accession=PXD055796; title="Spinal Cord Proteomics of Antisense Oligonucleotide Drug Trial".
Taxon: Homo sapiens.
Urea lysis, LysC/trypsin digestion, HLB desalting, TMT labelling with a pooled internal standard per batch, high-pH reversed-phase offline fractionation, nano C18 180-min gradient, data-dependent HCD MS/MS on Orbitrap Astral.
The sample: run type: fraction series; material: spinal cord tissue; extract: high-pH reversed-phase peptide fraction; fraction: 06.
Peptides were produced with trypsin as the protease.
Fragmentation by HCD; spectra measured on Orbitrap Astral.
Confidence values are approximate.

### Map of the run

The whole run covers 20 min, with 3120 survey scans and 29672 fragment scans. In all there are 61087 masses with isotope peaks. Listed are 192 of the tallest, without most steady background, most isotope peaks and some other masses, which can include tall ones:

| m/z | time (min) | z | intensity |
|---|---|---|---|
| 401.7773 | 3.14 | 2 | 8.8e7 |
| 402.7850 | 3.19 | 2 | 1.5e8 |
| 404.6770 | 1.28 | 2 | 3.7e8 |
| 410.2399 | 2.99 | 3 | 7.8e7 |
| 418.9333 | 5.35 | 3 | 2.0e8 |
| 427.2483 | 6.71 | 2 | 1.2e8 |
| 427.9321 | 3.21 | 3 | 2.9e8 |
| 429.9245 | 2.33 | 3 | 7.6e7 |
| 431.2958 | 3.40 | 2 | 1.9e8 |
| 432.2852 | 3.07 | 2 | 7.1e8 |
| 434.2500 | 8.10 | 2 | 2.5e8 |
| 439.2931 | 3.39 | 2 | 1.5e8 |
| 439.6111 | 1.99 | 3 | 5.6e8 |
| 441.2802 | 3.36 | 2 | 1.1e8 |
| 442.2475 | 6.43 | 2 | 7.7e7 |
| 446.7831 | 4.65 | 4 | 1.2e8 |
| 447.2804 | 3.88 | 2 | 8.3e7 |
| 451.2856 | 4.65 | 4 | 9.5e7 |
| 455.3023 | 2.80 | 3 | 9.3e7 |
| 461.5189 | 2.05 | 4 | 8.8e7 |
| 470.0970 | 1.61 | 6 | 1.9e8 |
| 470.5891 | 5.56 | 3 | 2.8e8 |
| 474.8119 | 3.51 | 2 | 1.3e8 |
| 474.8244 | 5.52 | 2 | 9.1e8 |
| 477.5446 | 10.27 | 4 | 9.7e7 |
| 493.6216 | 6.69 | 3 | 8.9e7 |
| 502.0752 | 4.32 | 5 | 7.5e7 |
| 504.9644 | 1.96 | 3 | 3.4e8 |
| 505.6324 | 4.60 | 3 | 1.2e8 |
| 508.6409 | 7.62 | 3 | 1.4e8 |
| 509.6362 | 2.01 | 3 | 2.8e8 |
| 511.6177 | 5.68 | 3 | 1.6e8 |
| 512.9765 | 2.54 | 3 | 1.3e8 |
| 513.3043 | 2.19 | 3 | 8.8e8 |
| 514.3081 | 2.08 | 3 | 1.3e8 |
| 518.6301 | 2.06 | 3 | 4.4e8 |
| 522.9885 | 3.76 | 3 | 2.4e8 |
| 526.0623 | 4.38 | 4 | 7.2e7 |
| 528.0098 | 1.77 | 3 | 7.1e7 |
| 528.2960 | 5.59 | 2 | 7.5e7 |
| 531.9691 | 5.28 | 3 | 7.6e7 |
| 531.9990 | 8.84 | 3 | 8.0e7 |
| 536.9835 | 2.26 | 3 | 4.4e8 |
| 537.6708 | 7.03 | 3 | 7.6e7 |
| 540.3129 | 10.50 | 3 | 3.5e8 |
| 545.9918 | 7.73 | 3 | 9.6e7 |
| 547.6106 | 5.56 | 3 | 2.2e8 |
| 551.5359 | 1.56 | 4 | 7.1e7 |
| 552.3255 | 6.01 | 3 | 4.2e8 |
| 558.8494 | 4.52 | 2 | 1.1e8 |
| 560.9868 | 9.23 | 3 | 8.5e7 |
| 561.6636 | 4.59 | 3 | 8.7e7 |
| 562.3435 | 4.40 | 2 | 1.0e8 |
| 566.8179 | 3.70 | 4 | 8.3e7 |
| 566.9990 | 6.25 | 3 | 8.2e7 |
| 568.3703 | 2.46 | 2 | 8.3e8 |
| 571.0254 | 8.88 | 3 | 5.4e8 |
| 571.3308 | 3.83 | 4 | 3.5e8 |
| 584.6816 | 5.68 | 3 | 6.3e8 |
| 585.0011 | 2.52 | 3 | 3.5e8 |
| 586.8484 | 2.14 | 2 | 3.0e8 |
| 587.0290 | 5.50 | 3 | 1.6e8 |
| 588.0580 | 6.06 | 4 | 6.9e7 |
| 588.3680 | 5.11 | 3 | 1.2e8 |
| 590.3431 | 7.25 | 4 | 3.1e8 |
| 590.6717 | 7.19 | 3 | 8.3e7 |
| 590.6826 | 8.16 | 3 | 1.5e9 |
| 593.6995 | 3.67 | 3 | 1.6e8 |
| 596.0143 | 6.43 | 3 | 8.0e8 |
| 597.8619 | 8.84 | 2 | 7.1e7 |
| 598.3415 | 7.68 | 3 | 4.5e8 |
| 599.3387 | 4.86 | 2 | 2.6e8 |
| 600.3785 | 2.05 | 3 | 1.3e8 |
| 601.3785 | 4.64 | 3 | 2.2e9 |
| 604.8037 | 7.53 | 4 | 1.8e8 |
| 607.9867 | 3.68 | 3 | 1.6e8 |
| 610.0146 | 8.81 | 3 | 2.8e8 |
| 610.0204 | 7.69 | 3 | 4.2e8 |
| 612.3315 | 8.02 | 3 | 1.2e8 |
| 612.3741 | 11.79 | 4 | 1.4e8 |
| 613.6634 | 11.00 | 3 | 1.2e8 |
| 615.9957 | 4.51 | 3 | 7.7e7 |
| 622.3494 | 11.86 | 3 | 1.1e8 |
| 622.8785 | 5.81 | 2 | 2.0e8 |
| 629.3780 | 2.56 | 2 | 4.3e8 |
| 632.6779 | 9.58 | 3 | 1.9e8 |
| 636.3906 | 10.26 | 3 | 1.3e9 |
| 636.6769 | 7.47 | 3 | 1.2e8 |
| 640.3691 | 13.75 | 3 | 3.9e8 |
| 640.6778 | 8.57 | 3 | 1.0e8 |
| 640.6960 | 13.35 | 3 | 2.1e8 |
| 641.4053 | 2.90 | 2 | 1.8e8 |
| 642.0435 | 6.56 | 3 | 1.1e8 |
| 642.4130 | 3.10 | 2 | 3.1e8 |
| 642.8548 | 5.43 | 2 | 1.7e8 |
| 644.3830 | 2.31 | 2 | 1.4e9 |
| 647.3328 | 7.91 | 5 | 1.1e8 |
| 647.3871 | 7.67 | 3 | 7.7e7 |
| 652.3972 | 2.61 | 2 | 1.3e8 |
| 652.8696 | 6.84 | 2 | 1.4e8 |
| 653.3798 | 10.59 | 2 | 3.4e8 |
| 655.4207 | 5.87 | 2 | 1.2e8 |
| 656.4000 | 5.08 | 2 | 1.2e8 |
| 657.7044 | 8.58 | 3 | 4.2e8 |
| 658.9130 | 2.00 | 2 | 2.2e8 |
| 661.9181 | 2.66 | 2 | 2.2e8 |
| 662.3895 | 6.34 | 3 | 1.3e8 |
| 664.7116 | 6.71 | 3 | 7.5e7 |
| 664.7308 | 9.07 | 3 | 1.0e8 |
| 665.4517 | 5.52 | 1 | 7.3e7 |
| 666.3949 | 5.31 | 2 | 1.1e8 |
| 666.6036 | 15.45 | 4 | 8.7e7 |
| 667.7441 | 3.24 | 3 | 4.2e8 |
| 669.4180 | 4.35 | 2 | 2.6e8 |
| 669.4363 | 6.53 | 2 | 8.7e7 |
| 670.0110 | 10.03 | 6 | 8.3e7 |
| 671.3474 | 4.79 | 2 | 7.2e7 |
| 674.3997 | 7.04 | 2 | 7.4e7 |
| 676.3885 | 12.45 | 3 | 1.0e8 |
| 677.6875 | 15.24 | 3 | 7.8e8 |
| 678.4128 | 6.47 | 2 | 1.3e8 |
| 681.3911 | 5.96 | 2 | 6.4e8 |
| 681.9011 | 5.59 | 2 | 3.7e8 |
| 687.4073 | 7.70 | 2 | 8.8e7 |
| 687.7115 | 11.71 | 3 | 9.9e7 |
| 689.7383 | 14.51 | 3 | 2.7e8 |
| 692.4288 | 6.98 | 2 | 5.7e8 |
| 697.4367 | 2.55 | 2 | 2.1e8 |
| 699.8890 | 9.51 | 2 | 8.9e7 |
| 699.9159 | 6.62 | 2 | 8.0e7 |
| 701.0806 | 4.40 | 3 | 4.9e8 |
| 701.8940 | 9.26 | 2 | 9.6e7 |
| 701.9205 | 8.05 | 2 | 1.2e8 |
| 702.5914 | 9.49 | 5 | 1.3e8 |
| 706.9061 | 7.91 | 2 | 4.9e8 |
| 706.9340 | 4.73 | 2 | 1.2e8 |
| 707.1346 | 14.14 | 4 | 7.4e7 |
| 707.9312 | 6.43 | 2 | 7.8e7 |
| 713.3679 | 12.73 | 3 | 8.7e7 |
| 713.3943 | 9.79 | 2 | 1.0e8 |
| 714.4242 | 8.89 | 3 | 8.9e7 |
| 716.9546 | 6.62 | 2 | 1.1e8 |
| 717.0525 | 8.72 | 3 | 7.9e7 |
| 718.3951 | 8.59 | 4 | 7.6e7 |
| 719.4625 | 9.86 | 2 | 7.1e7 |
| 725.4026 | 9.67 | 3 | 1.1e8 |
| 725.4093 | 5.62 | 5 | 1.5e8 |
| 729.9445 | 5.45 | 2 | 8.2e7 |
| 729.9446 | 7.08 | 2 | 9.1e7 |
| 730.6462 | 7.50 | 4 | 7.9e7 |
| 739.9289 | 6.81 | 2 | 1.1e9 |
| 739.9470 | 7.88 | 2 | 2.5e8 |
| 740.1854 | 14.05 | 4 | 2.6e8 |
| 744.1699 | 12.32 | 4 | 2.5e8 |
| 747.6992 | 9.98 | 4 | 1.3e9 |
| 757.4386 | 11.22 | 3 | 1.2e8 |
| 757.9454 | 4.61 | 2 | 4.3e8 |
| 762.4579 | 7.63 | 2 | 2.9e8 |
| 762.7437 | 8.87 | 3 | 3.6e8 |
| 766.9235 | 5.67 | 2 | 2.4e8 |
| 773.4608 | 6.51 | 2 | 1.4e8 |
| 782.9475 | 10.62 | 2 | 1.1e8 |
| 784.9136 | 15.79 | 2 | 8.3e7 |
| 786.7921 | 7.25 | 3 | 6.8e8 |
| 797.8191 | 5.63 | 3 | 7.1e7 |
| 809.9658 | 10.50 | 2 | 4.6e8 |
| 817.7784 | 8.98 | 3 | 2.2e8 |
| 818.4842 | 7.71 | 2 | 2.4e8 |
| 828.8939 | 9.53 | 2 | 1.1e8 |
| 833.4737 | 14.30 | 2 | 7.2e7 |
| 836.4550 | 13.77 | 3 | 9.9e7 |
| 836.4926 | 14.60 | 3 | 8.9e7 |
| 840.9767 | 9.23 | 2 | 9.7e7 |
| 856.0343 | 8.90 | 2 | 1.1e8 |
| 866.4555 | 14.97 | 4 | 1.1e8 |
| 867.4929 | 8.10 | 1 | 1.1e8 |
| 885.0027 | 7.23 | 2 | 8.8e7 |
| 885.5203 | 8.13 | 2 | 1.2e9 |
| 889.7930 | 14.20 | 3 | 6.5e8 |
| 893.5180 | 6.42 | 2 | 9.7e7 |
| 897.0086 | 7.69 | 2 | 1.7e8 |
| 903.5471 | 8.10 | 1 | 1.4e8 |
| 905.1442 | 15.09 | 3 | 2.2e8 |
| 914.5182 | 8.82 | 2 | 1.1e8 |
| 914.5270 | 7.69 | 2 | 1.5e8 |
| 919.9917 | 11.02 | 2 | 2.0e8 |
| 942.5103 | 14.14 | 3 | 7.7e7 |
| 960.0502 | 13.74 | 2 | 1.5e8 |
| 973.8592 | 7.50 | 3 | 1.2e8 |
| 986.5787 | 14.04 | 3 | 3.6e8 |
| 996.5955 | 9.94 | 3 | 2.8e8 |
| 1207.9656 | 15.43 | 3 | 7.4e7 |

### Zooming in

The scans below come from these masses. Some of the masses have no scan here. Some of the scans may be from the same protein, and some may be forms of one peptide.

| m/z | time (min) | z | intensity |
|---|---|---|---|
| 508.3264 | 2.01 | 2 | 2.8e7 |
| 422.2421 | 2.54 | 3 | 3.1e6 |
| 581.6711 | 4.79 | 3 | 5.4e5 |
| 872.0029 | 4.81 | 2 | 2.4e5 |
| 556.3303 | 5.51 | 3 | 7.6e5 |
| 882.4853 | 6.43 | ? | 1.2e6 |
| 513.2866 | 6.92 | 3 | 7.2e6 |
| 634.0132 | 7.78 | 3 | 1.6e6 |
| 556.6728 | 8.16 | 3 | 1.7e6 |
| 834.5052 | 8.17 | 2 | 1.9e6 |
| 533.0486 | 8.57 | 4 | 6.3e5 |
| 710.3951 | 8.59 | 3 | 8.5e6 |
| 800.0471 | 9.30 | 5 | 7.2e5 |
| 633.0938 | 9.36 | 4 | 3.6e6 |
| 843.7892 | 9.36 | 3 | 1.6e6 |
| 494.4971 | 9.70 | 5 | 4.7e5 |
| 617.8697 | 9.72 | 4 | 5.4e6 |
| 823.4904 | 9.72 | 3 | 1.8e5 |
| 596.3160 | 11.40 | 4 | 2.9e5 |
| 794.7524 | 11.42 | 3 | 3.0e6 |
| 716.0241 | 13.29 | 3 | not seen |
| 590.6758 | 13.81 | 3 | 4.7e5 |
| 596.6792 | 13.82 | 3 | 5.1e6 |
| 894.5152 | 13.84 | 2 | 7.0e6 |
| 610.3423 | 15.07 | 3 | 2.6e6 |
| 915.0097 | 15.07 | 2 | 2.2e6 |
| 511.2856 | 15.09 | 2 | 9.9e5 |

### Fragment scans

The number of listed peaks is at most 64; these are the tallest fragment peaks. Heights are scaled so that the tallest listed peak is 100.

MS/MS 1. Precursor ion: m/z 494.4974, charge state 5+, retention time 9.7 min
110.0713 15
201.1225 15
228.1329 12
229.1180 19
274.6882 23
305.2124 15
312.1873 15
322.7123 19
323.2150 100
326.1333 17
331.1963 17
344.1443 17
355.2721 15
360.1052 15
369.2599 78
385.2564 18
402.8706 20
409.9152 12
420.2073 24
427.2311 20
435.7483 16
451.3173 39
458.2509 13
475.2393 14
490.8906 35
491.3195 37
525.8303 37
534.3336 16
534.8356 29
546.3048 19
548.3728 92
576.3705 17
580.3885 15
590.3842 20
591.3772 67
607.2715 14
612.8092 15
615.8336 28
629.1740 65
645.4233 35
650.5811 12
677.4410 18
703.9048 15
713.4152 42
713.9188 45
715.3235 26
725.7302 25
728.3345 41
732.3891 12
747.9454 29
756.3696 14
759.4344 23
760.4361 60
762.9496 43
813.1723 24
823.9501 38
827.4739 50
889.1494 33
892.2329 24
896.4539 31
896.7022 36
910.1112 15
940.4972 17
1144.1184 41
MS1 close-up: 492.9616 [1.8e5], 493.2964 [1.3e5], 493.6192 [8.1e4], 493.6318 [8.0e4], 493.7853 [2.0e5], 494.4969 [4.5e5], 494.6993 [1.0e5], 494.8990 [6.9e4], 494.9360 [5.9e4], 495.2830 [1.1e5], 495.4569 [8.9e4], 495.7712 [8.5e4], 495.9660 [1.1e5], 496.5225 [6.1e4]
Assignments: y2++ at 274.6882, intact tag at 305.2124, y3++ at 323.2150, int. EDV-H2O at 326.1333, int. EDV at 344.1443, b1++ at 369.2599, y1 at 451.3173, p-H2O^5 at 490.8906, b3++ at 491.3195, b4-H2O++ at 525.8303, b4++ at 534.8356, y2 at 548.3728, b5++ at 591.3772, y3 at 645.4233, b7++ at 713.4152, b7++ isotope at 713.9188, b8++ at 762.9496, b9++ at 827.4739
Best hit: (+304.21)-K(+304.21)PFSIEDVEVAPPK(+304.21) - 0.99

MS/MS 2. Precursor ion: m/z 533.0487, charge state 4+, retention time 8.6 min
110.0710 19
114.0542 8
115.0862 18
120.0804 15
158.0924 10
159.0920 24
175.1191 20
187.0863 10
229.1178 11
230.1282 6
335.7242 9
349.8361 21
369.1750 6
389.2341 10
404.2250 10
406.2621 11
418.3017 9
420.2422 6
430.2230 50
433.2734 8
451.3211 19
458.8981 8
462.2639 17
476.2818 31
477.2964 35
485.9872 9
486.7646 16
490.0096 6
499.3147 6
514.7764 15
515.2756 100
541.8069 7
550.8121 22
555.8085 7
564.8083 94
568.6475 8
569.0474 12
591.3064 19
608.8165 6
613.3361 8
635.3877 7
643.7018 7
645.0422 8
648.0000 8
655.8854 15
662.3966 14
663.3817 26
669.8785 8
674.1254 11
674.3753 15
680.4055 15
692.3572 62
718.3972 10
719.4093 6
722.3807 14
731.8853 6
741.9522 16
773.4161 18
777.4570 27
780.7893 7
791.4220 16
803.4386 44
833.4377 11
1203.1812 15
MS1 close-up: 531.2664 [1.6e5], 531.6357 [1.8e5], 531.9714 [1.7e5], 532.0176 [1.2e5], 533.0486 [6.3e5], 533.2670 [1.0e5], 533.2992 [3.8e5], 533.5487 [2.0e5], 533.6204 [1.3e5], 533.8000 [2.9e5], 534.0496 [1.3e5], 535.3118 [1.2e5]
Assignments: imm H at 110.0710, y1-NH3 at 158.0924, y1 at 175.1191, y4-NH3++ at 230.1282, b1 at 406.2621, b5++ at 430.2230, y4 at 476.2818, b6++ at 486.7646, b7++ at 515.2756, y10-H2O++ at 541.8069, y10++ at 550.8121, b8-H2O++ at 555.8085, b8++ at 564.8083, y5 at 591.3064, b9++ at 613.3361, b10++ at 669.8785, y6 at 692.3572, b11++ at 719.4093, b4 at 722.3807, y7-H2O at 773.4161, y7 at 791.4220
Best hit: (+304.21)-TNMAHLGVPIVTDSTLR - 0.99

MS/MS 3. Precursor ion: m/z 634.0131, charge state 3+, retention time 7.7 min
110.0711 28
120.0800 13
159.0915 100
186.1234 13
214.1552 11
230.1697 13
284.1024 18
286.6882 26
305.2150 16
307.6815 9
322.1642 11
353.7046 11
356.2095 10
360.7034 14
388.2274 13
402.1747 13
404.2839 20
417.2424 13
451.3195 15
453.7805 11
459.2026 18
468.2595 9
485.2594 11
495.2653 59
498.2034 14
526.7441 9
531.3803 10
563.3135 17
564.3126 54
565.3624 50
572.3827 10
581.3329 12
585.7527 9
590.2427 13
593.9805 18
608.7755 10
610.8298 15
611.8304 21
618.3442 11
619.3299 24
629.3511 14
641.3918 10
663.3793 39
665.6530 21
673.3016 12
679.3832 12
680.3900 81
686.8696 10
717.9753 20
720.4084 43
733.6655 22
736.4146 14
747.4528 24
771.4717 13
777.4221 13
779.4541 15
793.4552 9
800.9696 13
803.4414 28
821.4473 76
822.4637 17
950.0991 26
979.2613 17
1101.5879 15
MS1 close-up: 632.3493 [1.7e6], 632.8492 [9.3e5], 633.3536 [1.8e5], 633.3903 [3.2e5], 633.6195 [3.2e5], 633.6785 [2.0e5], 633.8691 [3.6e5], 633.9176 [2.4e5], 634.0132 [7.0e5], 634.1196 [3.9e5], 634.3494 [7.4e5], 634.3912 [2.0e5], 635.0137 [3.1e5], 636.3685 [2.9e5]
Assignments: imm W at 159.0915, intact tag at 305.2150, int. TWN at 402.1747, b1 at 404.2839, y1 at 451.3195, b2 at 564.3126, y3 at 565.3624, y9++ at 619.3299, b3 at 663.3793, y4 at 680.3900, b4 at 720.4084, y5 at 779.4541, a5 at 793.4552, b5-H2O at 803.4414, b5 at 821.4473
Best hit: (+304.21)-VC(+57.02)VGTWNVN(+0.98)GGK(+304.21) - 0.99

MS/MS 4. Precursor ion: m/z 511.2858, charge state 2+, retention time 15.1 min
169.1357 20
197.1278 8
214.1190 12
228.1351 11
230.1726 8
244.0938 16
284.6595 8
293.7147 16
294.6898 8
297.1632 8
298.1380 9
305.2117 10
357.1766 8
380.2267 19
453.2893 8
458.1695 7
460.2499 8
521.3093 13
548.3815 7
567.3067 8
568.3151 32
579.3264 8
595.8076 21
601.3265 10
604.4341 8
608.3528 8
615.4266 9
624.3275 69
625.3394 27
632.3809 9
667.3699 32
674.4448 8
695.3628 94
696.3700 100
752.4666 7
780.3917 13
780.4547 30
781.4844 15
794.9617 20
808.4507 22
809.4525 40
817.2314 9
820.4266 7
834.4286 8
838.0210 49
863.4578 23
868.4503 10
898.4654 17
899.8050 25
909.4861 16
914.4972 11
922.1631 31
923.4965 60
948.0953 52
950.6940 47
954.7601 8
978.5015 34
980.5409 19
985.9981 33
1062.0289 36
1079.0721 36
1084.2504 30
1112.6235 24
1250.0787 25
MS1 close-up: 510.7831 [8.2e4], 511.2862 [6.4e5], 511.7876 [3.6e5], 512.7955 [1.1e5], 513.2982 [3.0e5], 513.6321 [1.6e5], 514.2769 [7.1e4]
Assignments: nothing assigned
Best hit: unknown

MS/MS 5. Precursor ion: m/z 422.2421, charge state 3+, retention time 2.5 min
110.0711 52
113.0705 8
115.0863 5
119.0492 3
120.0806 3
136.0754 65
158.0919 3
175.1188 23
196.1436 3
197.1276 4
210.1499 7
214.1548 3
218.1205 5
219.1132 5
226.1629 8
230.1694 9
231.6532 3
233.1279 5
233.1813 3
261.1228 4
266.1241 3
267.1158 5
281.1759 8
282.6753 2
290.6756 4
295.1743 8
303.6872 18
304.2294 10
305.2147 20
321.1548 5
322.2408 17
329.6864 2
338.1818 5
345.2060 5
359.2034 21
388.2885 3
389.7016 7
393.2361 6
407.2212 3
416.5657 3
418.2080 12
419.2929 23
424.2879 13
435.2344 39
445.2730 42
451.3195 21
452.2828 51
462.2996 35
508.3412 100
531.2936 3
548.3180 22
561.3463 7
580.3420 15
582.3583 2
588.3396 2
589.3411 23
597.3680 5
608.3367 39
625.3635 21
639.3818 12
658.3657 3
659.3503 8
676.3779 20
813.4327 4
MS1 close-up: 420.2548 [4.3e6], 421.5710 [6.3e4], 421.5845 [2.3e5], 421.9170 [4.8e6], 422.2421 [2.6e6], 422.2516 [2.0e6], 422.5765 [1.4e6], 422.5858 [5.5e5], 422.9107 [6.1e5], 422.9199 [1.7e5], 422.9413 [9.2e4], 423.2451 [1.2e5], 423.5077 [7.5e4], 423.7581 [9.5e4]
Assignments: imm H at 110.0711, imm F at 120.0806, imm Y at 136.0754, y1-NH3 at 158.0919, y1 at 175.1188, y3++ at 218.1205, int. PY-CO at 233.1279, int. PY at 261.1228, int. HQ at 266.1241, b2++ at 295.1743, intact tag at 305.2147, y2-NH3 at 321.1548, y2 at 338.1818, b3++ at 359.2034, y6++ at 407.2212, p-NH3+++ at 416.5657, y3-NH3 at 418.2080, a1 at 424.2879, y3 at 435.2344, b1 at 452.2828, y4-NH3 at 531.2936, y4 at 548.3180, a2 at 561.3463, b2 at 589.3411, y5-NH3 at 659.3503, y5 at 676.3779, y6 at 813.4327
Best hit: (+304.21)-FHQLPYR - 0.99

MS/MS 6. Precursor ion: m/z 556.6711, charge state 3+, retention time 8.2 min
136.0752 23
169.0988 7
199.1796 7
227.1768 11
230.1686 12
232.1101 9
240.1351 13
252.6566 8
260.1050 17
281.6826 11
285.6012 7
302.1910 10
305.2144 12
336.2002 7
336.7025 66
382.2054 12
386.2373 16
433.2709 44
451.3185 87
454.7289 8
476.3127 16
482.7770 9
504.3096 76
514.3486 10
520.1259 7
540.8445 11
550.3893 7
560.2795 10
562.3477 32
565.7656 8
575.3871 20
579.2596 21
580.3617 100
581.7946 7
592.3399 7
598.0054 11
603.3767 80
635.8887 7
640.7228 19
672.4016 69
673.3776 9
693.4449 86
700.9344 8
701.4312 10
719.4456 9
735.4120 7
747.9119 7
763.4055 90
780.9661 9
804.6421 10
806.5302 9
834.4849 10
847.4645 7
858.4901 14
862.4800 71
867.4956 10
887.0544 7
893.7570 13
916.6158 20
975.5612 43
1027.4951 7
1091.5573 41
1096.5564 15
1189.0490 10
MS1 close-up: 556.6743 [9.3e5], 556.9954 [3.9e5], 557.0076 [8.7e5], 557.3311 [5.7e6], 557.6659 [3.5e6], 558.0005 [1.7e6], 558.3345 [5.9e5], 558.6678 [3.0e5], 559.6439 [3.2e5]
Assignments: int. LI-CO at 199.1796, int. LI at 227.1768, int. VC(+57.02)-CO at 232.1101, int. VC(+57.02) at 260.1050, y2-H2O++ at 281.6826, intact tag at 305.2144, b1 at 433.2709, y1 at 451.3185, a2 at 476.3127, b2 at 504.3096, y2-H2O at 562.3477, a3 at 575.3871, y2 at 580.3617, b3 at 603.3767, y3 at 693.4449, a4 at 735.4120, b4 at 763.4055, y4 at 806.5302, a5 at 834.4849, b5 at 862.4800, b6 at 975.5612
Best hit: (+304.21)-QAVC(+57.02)VLIEK(+304.21) - 0.99

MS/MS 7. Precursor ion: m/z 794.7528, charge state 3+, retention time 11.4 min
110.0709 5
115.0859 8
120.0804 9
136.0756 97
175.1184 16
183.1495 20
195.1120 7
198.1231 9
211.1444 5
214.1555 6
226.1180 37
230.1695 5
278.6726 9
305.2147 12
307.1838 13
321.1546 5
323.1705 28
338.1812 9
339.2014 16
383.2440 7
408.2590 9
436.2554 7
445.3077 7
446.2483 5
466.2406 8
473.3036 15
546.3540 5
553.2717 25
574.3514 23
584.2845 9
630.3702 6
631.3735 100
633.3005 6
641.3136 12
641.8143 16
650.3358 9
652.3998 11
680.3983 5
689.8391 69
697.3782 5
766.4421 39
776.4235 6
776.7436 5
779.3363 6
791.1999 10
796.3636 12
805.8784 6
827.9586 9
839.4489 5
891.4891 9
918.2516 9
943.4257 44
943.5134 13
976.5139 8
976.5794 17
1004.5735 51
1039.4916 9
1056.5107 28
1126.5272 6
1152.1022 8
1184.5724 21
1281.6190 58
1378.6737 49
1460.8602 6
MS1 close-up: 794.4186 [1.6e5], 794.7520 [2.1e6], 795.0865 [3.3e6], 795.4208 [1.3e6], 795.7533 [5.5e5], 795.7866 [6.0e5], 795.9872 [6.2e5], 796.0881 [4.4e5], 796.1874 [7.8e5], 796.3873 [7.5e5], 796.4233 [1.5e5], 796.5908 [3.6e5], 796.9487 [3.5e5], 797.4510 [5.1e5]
Assignments: imm F at 120.0804, imm Y at 136.0756, y1 at 175.1184, int. PL-CO at 183.1495, int. PP at 195.1120, int. PQ-CO at 198.1231, int. PL at 211.1444, int. PQ at 226.1180, intact tag at 305.2147, y2-NH3 at 321.1546, int. PPQ at 323.1705, y2 at 338.1812, int. PQI at 339.2014, int. LPPQ at 436.2554, a2 at 445.3077, y3 at 466.2406, b2 at 473.3036, a3 at 546.3540, y4 at 553.2717, b3 at 574.3514, b4 at 631.3735, y10++ at 641.3136, y10++ isotope at 641.8143, y11++ at 689.8391, b5-H2O at 776.4235, y6-NH3 at 779.3363, y6 at 796.3636, b6 at 891.4891, y7 at 943.4257, a7 at 976.5794, b7 at 1004.5735, y8-NH3 at 1039.4916, y8 at 1056.5107, y9 at 1184.5724, y10 at 1281.6190, y11 at 1378.6737
Best hit: (+304.21)-PATGYPLPPQIFNESQYR - 0.99

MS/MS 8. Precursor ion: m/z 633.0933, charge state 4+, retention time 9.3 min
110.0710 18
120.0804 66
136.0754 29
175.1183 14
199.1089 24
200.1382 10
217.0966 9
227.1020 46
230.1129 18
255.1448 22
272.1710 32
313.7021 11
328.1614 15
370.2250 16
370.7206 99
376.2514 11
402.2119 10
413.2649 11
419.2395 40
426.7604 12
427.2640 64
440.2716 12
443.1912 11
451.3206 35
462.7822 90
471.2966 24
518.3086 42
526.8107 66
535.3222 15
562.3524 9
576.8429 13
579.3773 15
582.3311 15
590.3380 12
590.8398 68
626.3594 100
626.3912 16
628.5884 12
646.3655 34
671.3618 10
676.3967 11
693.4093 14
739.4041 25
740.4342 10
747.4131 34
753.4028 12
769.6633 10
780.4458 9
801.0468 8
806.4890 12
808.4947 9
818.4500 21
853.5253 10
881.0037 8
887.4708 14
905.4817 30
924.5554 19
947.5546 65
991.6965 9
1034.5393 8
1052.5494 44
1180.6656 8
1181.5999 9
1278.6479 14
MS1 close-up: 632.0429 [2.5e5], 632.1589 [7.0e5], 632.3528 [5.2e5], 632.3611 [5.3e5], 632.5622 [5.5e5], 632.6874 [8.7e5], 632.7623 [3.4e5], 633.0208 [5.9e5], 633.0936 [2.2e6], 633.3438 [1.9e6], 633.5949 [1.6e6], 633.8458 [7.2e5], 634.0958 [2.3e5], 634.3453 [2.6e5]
Assignments: imm H at 110.0710, imm F at 120.0804, y1 at 175.1183, int. PE-CO at 199.1089, int. PE at 227.1020, int. TQ at 230.1129, y2-NH3 at 255.1448, y2 at 272.1710, b3++ at 313.7021, int. AQQ at 328.1614, b4++ at 370.7206, b1 at 376.2514, y3-NH3 at 402.2119, y3 at 419.2395, b5++ at 427.2640, b6++ at 462.7822, y4 at 518.3086, b7++ at 526.8107, b8-NH3++ at 582.3311, b8++ at 590.8398, b9++ at 626.3594, b3 at 626.3912, p-H2O++++ at 628.5884, y5 at 646.3655, b11++ at 739.4041, b4 at 740.4342, y6 at 747.4131, y7 at 818.4500, b5 at 853.5253, y8-H2O at 887.4708, y8 at 905.4817, b6 at 924.5554, y9-H2O at 1034.5393, y9 at 1052.5494, b8 at 1180.6656, y10 at 1181.5999, y11 at 1278.6479
Best hit: (+304.21)-ALHNLAQQAPEFSATQVFPR - 0.99

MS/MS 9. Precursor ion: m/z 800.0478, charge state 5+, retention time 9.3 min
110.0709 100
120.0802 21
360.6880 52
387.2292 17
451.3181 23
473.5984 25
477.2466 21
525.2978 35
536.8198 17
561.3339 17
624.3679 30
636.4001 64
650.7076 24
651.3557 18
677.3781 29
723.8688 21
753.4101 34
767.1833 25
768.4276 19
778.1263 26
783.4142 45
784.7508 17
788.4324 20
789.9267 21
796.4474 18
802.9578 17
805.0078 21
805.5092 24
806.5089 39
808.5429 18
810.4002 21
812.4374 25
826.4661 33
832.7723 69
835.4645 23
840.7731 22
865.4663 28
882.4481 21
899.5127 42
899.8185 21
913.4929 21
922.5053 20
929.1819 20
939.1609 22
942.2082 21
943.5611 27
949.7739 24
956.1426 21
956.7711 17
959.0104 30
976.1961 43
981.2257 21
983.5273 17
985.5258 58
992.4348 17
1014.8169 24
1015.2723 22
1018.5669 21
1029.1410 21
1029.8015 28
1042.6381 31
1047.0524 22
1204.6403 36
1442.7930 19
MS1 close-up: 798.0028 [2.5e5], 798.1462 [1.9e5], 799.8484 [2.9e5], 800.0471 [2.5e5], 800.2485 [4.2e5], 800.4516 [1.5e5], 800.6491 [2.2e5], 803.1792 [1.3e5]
Assignments: imm H at 110.0709, imm F at 120.0802, y1 at 451.3181, b2 at 525.2978, b3 at 624.3679, y3 at 636.4001, int. EDK(+304.21) at 677.3781, b4 at 753.4101, p-NH3^5 at 796.4474, y5 at 806.5089, b5 at 882.4481, b11-H2O++ at 913.4929, b11++ at 922.5053, y6 at 943.5611, y21+++ at 981.2257, y7 at 1042.6381
Best hit: (+304.21)-GYVEEATLEDK(+304.21)PSQTTHIVFVVHGIGQK(+304.21) at M+1 - 0.90

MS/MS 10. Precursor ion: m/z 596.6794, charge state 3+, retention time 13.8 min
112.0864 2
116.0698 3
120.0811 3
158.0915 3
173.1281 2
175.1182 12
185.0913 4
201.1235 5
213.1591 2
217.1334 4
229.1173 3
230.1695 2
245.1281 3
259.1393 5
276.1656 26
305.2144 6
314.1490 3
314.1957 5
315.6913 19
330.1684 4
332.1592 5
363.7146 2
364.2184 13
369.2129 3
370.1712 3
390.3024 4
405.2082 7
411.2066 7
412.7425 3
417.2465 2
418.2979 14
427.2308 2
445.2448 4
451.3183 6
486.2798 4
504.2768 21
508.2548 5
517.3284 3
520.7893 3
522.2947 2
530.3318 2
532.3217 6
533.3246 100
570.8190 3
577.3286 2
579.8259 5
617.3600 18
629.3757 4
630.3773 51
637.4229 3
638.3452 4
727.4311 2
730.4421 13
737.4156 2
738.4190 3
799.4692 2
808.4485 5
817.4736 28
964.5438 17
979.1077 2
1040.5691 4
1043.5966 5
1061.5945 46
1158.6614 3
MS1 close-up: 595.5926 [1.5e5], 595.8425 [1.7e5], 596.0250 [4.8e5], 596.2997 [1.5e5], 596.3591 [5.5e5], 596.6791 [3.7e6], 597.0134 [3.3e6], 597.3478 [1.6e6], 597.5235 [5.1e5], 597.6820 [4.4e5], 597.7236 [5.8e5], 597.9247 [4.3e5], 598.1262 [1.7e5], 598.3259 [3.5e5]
Assignments: imm R-NH3 at 112.0864, imm F at 120.0811, y1-NH3 at 158.0915, int. SL-CO at 173.1281, y1 at 175.1182, int. SL at 201.1235, int. IV at 213.1591, int. PF-CO at 217.1334, int. VE at 229.1173, int. PF at 245.1281, y2-NH3 at 259.1393, y2 at 276.1656, intact tag at 305.2144, int. PFS-H2O at 314.1490, int. PFS at 332.1592, a1 at 390.3024, y3 at 405.2082, b1 at 418.2979, int. PFSL at 445.2448, y4 at 504.2768, y9-H2O++ at 522.2947, b2 at 533.3246, y10-H2O++ at 570.8190, y10++ at 579.8259, y5 at 617.3600, b3 at 630.3773, b4 at 727.4311, y6 at 730.4421, y7-H2O at 799.4692, y7 at 817.4736, y8 at 964.5438, b7-H2O at 1040.5691, y9 at 1061.5945
Best hit: (+304.21)-LDPPPFSLIVETR - 0.99

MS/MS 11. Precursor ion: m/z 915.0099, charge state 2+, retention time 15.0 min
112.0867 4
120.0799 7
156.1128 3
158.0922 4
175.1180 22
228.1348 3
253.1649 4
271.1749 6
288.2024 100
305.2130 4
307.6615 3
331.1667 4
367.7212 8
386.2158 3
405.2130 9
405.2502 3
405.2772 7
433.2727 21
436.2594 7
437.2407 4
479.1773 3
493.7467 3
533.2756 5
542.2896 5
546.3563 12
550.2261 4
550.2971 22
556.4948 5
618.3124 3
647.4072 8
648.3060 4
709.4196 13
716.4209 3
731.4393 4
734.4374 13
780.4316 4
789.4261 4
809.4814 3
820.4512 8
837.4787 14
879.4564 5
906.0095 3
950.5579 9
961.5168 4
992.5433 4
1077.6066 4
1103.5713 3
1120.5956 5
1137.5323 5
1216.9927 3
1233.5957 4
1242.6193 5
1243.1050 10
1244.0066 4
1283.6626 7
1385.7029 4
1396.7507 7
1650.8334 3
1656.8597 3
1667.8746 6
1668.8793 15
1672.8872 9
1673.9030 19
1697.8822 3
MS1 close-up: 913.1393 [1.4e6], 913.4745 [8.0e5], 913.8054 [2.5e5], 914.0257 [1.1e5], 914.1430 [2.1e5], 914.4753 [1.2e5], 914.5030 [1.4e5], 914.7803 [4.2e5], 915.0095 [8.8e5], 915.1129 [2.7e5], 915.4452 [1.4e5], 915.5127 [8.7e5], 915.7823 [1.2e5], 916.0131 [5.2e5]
Assignments: imm R-NH3 at 112.0867, imm F at 120.0799, y1-NH3 at 158.0922, y1 at 175.1180, y2-NH3 at 271.1749, y2 at 288.2024, intact tag at 305.2130, int. LYQ at 405.2130, a1 at 405.2772, b1 at 433.2727, int. TDFD at 479.1773, y4-NH3 at 533.2756, b2 at 546.3563, y4 at 550.2971, b3 at 709.4196, a4 at 809.4814, b4-NH3 at 820.4512, b4 at 837.4787, y7 at 879.4564, p-H2O++ at 906.0095, b5 at 950.5579, y8 at 992.5433, y9-NH3 at 1103.5713, y9 at 1120.5956, y10 at 1283.6626, y11 at 1396.7507
Best hit: (+304.21)-QLYQILTDFDIR - 0.99

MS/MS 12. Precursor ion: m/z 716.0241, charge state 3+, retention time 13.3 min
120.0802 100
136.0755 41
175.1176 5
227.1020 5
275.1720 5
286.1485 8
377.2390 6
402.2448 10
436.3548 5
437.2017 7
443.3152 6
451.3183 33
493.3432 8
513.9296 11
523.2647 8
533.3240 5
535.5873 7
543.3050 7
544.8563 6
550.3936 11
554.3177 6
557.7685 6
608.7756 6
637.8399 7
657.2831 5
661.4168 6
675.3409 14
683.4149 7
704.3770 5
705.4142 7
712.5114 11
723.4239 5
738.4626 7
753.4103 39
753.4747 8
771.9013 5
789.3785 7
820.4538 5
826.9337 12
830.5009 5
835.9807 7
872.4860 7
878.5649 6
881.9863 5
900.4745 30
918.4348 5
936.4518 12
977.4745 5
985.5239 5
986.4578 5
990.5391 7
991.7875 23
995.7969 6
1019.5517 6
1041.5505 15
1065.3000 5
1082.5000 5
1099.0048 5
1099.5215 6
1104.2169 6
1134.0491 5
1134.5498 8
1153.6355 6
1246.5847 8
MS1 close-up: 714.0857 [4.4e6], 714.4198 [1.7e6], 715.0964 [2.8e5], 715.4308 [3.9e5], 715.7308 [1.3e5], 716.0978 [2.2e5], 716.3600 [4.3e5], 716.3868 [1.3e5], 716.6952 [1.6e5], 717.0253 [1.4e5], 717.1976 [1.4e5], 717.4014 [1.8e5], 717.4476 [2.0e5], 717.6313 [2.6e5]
Assignments: imm F at 120.0802, imm Y at 136.0755, y1 at 175.1176, y2-NH3 at 286.1485, y3 at 402.2448, b2 at 533.3240, y6 at 675.3409, b4 at 753.4103, y7 at 789.3785, a5 at 872.4860, b5 at 900.4745, y8-H2O at 918.4348, y8 at 936.4518, y9-NH3 at 1082.5000, y9 at 1099.5215, y10 at 1246.5847
Best hit: (+304.21)-LDYGFFYFNGSEVQR - 0.99

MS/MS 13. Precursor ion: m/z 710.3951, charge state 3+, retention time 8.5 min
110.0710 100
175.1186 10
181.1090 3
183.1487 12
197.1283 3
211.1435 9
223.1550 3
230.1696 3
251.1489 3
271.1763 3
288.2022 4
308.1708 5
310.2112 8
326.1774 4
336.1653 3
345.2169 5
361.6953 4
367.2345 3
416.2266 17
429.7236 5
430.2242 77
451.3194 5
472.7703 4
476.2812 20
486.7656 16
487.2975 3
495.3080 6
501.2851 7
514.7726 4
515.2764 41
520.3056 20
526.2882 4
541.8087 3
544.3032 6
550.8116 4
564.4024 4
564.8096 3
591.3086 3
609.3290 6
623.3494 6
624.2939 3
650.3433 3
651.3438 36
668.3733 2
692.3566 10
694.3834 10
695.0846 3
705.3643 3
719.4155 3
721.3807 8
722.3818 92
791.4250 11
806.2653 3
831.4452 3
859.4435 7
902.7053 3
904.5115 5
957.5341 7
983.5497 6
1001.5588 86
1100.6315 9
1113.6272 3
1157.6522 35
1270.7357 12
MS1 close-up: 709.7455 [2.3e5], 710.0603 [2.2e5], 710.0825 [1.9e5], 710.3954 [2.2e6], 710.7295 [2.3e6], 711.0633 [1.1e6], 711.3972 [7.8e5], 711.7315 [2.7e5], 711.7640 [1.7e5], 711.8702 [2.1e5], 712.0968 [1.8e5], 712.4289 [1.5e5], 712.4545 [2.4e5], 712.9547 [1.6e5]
Same neutral mass as scan 2, at another charge and at about the same time. Recurring here: that scan's b7++, b8++, b11++, y1, y4, y5, y6 and y7.
Assignments: imm H at 110.0710, y1 at 175.1186, int. PI-CO at 183.1487, int. VP at 197.1283, int. PI at 211.1435, int. HL-CO at 223.1550, int. HL at 251.1489, y2-NH3 at 271.1763, y2 at 288.2022, int. HLG at 308.1708, int. VPI at 310.2112, int. LGVP at 367.2345, b5++ at 430.2242, y4 at 476.2812, b6++ at 486.7656, y9++ at 501.2851, b7++ at 515.2764, b2 at 520.3056, int. PIVTD at 526.2882, y10-H2O++ at 541.8087, b8++ at 564.8096, y5 at 591.3086, a3 at 623.3494, b3 at 651.3438, y6 at 692.3566, a4 at 694.3834, b11++ at 719.4155, b4 at 722.3818, y7 at 791.4250, a5 at 831.4452, b5 at 859.4435, y8 at 904.5115, y9-H2O at 983.5497, y9 at 1001.5588, y10 at 1100.6315, y11 at 1157.6522, y12 at 1270.7357
Best hit: (+304.21)-TNMAHLGVPIVTDSTLR - 0.99

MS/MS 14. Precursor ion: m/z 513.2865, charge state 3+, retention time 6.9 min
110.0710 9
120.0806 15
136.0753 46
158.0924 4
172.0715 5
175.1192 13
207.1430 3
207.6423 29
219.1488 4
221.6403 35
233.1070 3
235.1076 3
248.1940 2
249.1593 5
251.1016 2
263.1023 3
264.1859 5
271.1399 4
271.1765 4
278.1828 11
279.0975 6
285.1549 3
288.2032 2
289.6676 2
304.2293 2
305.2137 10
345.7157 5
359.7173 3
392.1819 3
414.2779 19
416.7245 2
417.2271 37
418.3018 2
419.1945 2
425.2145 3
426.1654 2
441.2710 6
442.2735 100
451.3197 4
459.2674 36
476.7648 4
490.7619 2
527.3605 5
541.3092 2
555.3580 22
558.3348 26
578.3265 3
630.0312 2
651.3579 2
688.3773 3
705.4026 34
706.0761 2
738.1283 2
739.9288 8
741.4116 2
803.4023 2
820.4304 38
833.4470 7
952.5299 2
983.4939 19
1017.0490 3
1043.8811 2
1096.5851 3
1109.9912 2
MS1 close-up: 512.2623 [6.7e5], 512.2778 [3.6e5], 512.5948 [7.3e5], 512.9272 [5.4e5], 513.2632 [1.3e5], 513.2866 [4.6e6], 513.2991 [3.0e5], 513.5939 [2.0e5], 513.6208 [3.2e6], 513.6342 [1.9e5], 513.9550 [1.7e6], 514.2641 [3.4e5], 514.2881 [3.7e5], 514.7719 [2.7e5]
Assignments: imm H at 110.0710, imm F at 120.0806, imm Y at 136.0753, y1-NH3 at 158.0924, int. GN at 172.0715, y1 at 175.1192, b1++ at 221.6403, int. DF-CO at 235.1076, int. YD-CO at 251.1016, int. DF at 263.1023, int. VGN at 271.1399, y2-NH3 at 271.1765, b2++ at 278.1828, int. YD at 279.0975, int. GNI at 285.1549, y2 at 288.2032, intact tag at 305.2137, b3++ at 359.7173, int. LYD at 392.1819, a1 at 414.2779, b4++ at 417.2271, int. DFVG at 419.1945, int. YDF at 426.1654, b1 at 442.2735, y4 at 459.2674, b5++ at 490.7619, a2 at 527.3605, y5-NH3 at 541.3092, b2 at 555.3580, y5 at 558.3348, y6-NH3 at 688.3773, y6 at 705.4026, y7-NH3 at 803.4023, y7 at 820.4304, b4 at 833.4470, y8 at 983.4939, y9 at 1096.5851
Best hit: (+304.21)-HLYDFVGNIR - 0.99

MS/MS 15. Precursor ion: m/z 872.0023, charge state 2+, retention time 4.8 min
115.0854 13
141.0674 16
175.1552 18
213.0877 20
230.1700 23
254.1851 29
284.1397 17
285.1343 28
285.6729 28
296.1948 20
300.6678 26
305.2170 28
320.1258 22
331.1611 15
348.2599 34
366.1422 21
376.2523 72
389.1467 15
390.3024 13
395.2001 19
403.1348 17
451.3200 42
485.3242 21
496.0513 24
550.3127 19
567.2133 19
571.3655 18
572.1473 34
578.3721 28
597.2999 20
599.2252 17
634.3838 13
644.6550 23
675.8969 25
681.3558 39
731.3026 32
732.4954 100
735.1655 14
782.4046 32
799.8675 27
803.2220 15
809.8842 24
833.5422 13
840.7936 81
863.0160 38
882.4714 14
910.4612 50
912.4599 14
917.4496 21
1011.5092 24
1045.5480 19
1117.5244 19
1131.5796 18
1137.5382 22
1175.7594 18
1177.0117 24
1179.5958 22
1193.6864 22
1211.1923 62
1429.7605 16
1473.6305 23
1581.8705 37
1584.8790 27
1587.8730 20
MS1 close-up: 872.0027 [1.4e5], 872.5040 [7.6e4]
Assignments: intact tag at 305.2170, int. SMT at 320.1258, int. TQT at 331.1611, a1 at 348.2599, b1 at 376.2523, y1 at 451.3200, b3 at 550.3127, b4 at 681.3558, y4 at 732.4954, b5 at 782.4046, y5 at 833.5422, a6 at 882.4714, b6 at 910.4612, b7 at 1011.5092, b9 at 1179.5958, y8 at 1193.6864
Best hit: (+304.21)-ASSMTQTPALK(+304.21) - 0.99

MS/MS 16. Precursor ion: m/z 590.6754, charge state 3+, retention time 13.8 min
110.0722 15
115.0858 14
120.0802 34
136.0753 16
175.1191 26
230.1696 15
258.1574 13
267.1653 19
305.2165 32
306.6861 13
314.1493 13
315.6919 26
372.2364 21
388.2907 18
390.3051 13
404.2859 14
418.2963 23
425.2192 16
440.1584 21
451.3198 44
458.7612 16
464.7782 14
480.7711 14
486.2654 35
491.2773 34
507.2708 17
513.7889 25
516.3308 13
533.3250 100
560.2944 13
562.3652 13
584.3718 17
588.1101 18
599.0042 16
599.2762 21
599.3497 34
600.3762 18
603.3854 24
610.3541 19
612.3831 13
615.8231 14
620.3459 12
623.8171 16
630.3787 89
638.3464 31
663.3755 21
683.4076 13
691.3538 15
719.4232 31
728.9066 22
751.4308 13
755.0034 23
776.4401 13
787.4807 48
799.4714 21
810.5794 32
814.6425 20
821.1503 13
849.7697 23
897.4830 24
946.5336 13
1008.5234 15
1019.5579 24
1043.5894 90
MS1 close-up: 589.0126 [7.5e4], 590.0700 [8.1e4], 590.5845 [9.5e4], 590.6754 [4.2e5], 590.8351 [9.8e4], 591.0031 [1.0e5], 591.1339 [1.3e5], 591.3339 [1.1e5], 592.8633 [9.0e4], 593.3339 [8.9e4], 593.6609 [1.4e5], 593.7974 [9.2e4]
Relative to scan 10, the neutral mass is about 18.01 Da lighter. The peaks in common include scan 10's b1, b2, b3 and y1. Moved by the same mass: that scan's y2 to 258.1574, y4 to 486.2654, y5 to 599.3497, y7 to 799.4714, y8 to 946.5336.
Assignments: imm F at 120.0802, y1 at 175.1191, y2 at 258.1574, intact tag at 305.2165, a1 at 390.3051, b1 at 418.2963, y4 at 486.2654, y9-NH3++ at 513.7889, b2 at 533.3250, y5 at 599.3497, y11-H2O++ at 610.3541, b3 at 630.3787, y7 at 799.4714, y8 at 946.5336, y9 at 1043.5894
Best hit: (+304.21)-LDPPPFSLIVET(-18.01)R - 0.85

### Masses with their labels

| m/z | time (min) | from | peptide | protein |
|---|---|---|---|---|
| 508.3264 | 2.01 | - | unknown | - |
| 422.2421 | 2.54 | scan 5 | (+304.21)-FHQLPYR | LETMD1 |
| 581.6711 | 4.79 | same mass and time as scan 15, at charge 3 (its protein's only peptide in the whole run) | (+304.21)-ASSMTQTPALK(+304.21) | DDHD1 (rests on one peptide) |
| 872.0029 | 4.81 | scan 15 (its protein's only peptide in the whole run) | (+304.21)-ASSMTQTPALK(+304.21) | DDHD1 (rests on one peptide) |
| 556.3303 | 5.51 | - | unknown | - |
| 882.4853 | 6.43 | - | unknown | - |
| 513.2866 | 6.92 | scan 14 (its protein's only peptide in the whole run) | (+304.21)-HLYDFVGNIR | ATP8A1 (rests on one peptide) |
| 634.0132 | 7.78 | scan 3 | (+304.21)-VC(+57.02)VGTWNVN(+0.98)GGK(+304.21) | SYNJ1 |
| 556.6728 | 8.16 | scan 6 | (+304.21)-QAVC(+57.02)VLIEK(+304.21) | TBCD |
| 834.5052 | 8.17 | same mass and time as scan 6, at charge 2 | (+304.21)-QAVC(+57.02)VLIEK(+304.21) | TBCD |
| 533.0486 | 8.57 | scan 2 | (+304.21)-TNMAHLGVPIVTDSTLR | STXBP1 |
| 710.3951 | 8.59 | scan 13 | (+304.21)-TNMAHLGVPIVTDSTLR | STXBP1 |
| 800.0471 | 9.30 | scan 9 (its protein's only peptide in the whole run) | (+304.21)-GYVEEATLEDK(+304.21)PSQTTHIVFVVHGIGQK(+304.21) at M+1 | DDHD1 (rests on one peptide) |
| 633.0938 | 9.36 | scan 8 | (+304.21)-ALHNLAQQAPEFSATQVFPR | TBCD |
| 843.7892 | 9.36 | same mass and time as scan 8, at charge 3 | (+304.21)-ALHNLAQQAPEFSATQVFPR | TBCD |
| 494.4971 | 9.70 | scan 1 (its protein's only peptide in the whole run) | (+304.21)-K(+304.21)PFSIEDVEVAPPK(+304.21) | ADH1B (rests on one peptide) |
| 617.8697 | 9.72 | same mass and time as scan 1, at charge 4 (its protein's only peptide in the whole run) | (+304.21)-K(+304.21)PFSIEDVEVAPPK(+304.21) | ADH1B (rests on one peptide) |
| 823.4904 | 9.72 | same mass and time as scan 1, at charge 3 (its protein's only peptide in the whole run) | (+304.21)-K(+304.21)PFSIEDVEVAPPK(+304.21) | ADH1B (rests on one peptide) |
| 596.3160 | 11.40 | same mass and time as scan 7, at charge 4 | (+304.21)-PATGYPLPPQIFNESQYR | SH3BGRL |
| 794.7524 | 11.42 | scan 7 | (+304.21)-PATGYPLPPQIFNESQYR | SH3BGRL |
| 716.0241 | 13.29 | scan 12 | (+304.21)-LDYGFFYFNGSEVQR | SYNJ1 |
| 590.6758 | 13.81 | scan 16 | (+304.21)-LDPPPFSLIVET(-18.01)R | SYNJ1 |
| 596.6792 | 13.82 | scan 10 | (+304.21)-LDPPPFSLIVETR | SYNJ1 |
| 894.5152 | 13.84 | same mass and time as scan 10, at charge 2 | (+304.21)-LDPPPFSLIVETR | SYNJ1 |
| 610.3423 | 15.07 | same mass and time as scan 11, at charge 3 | (+304.21)-QLYQILTDFDIR | CSNK2A2 |
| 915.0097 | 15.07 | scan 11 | (+304.21)-QLYQILTDFDIR | CSNK2A2 |
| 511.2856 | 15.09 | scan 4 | unknown | - |

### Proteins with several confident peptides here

- Scans 3, 10, 12 and 16: 3 peptides of Synaptojanin-1 (SYNJ1, O43426). These scans cover residues 13-25, 359-373 and 535-546 of its 1573 residues.
- Scans 6 and 8: 2 peptides of Tubulin-specific chaperone D (TBCD, Q9BTW9). These scans cover residues 586-605 and 678-686 of its 1192 residues.
- Scans 9 and 15: 2 peptides of Phospholipase DDHD1 (DDHD1, Q8NEL9). These scans cover residues 391-418 and 602-612 of its 900 residues.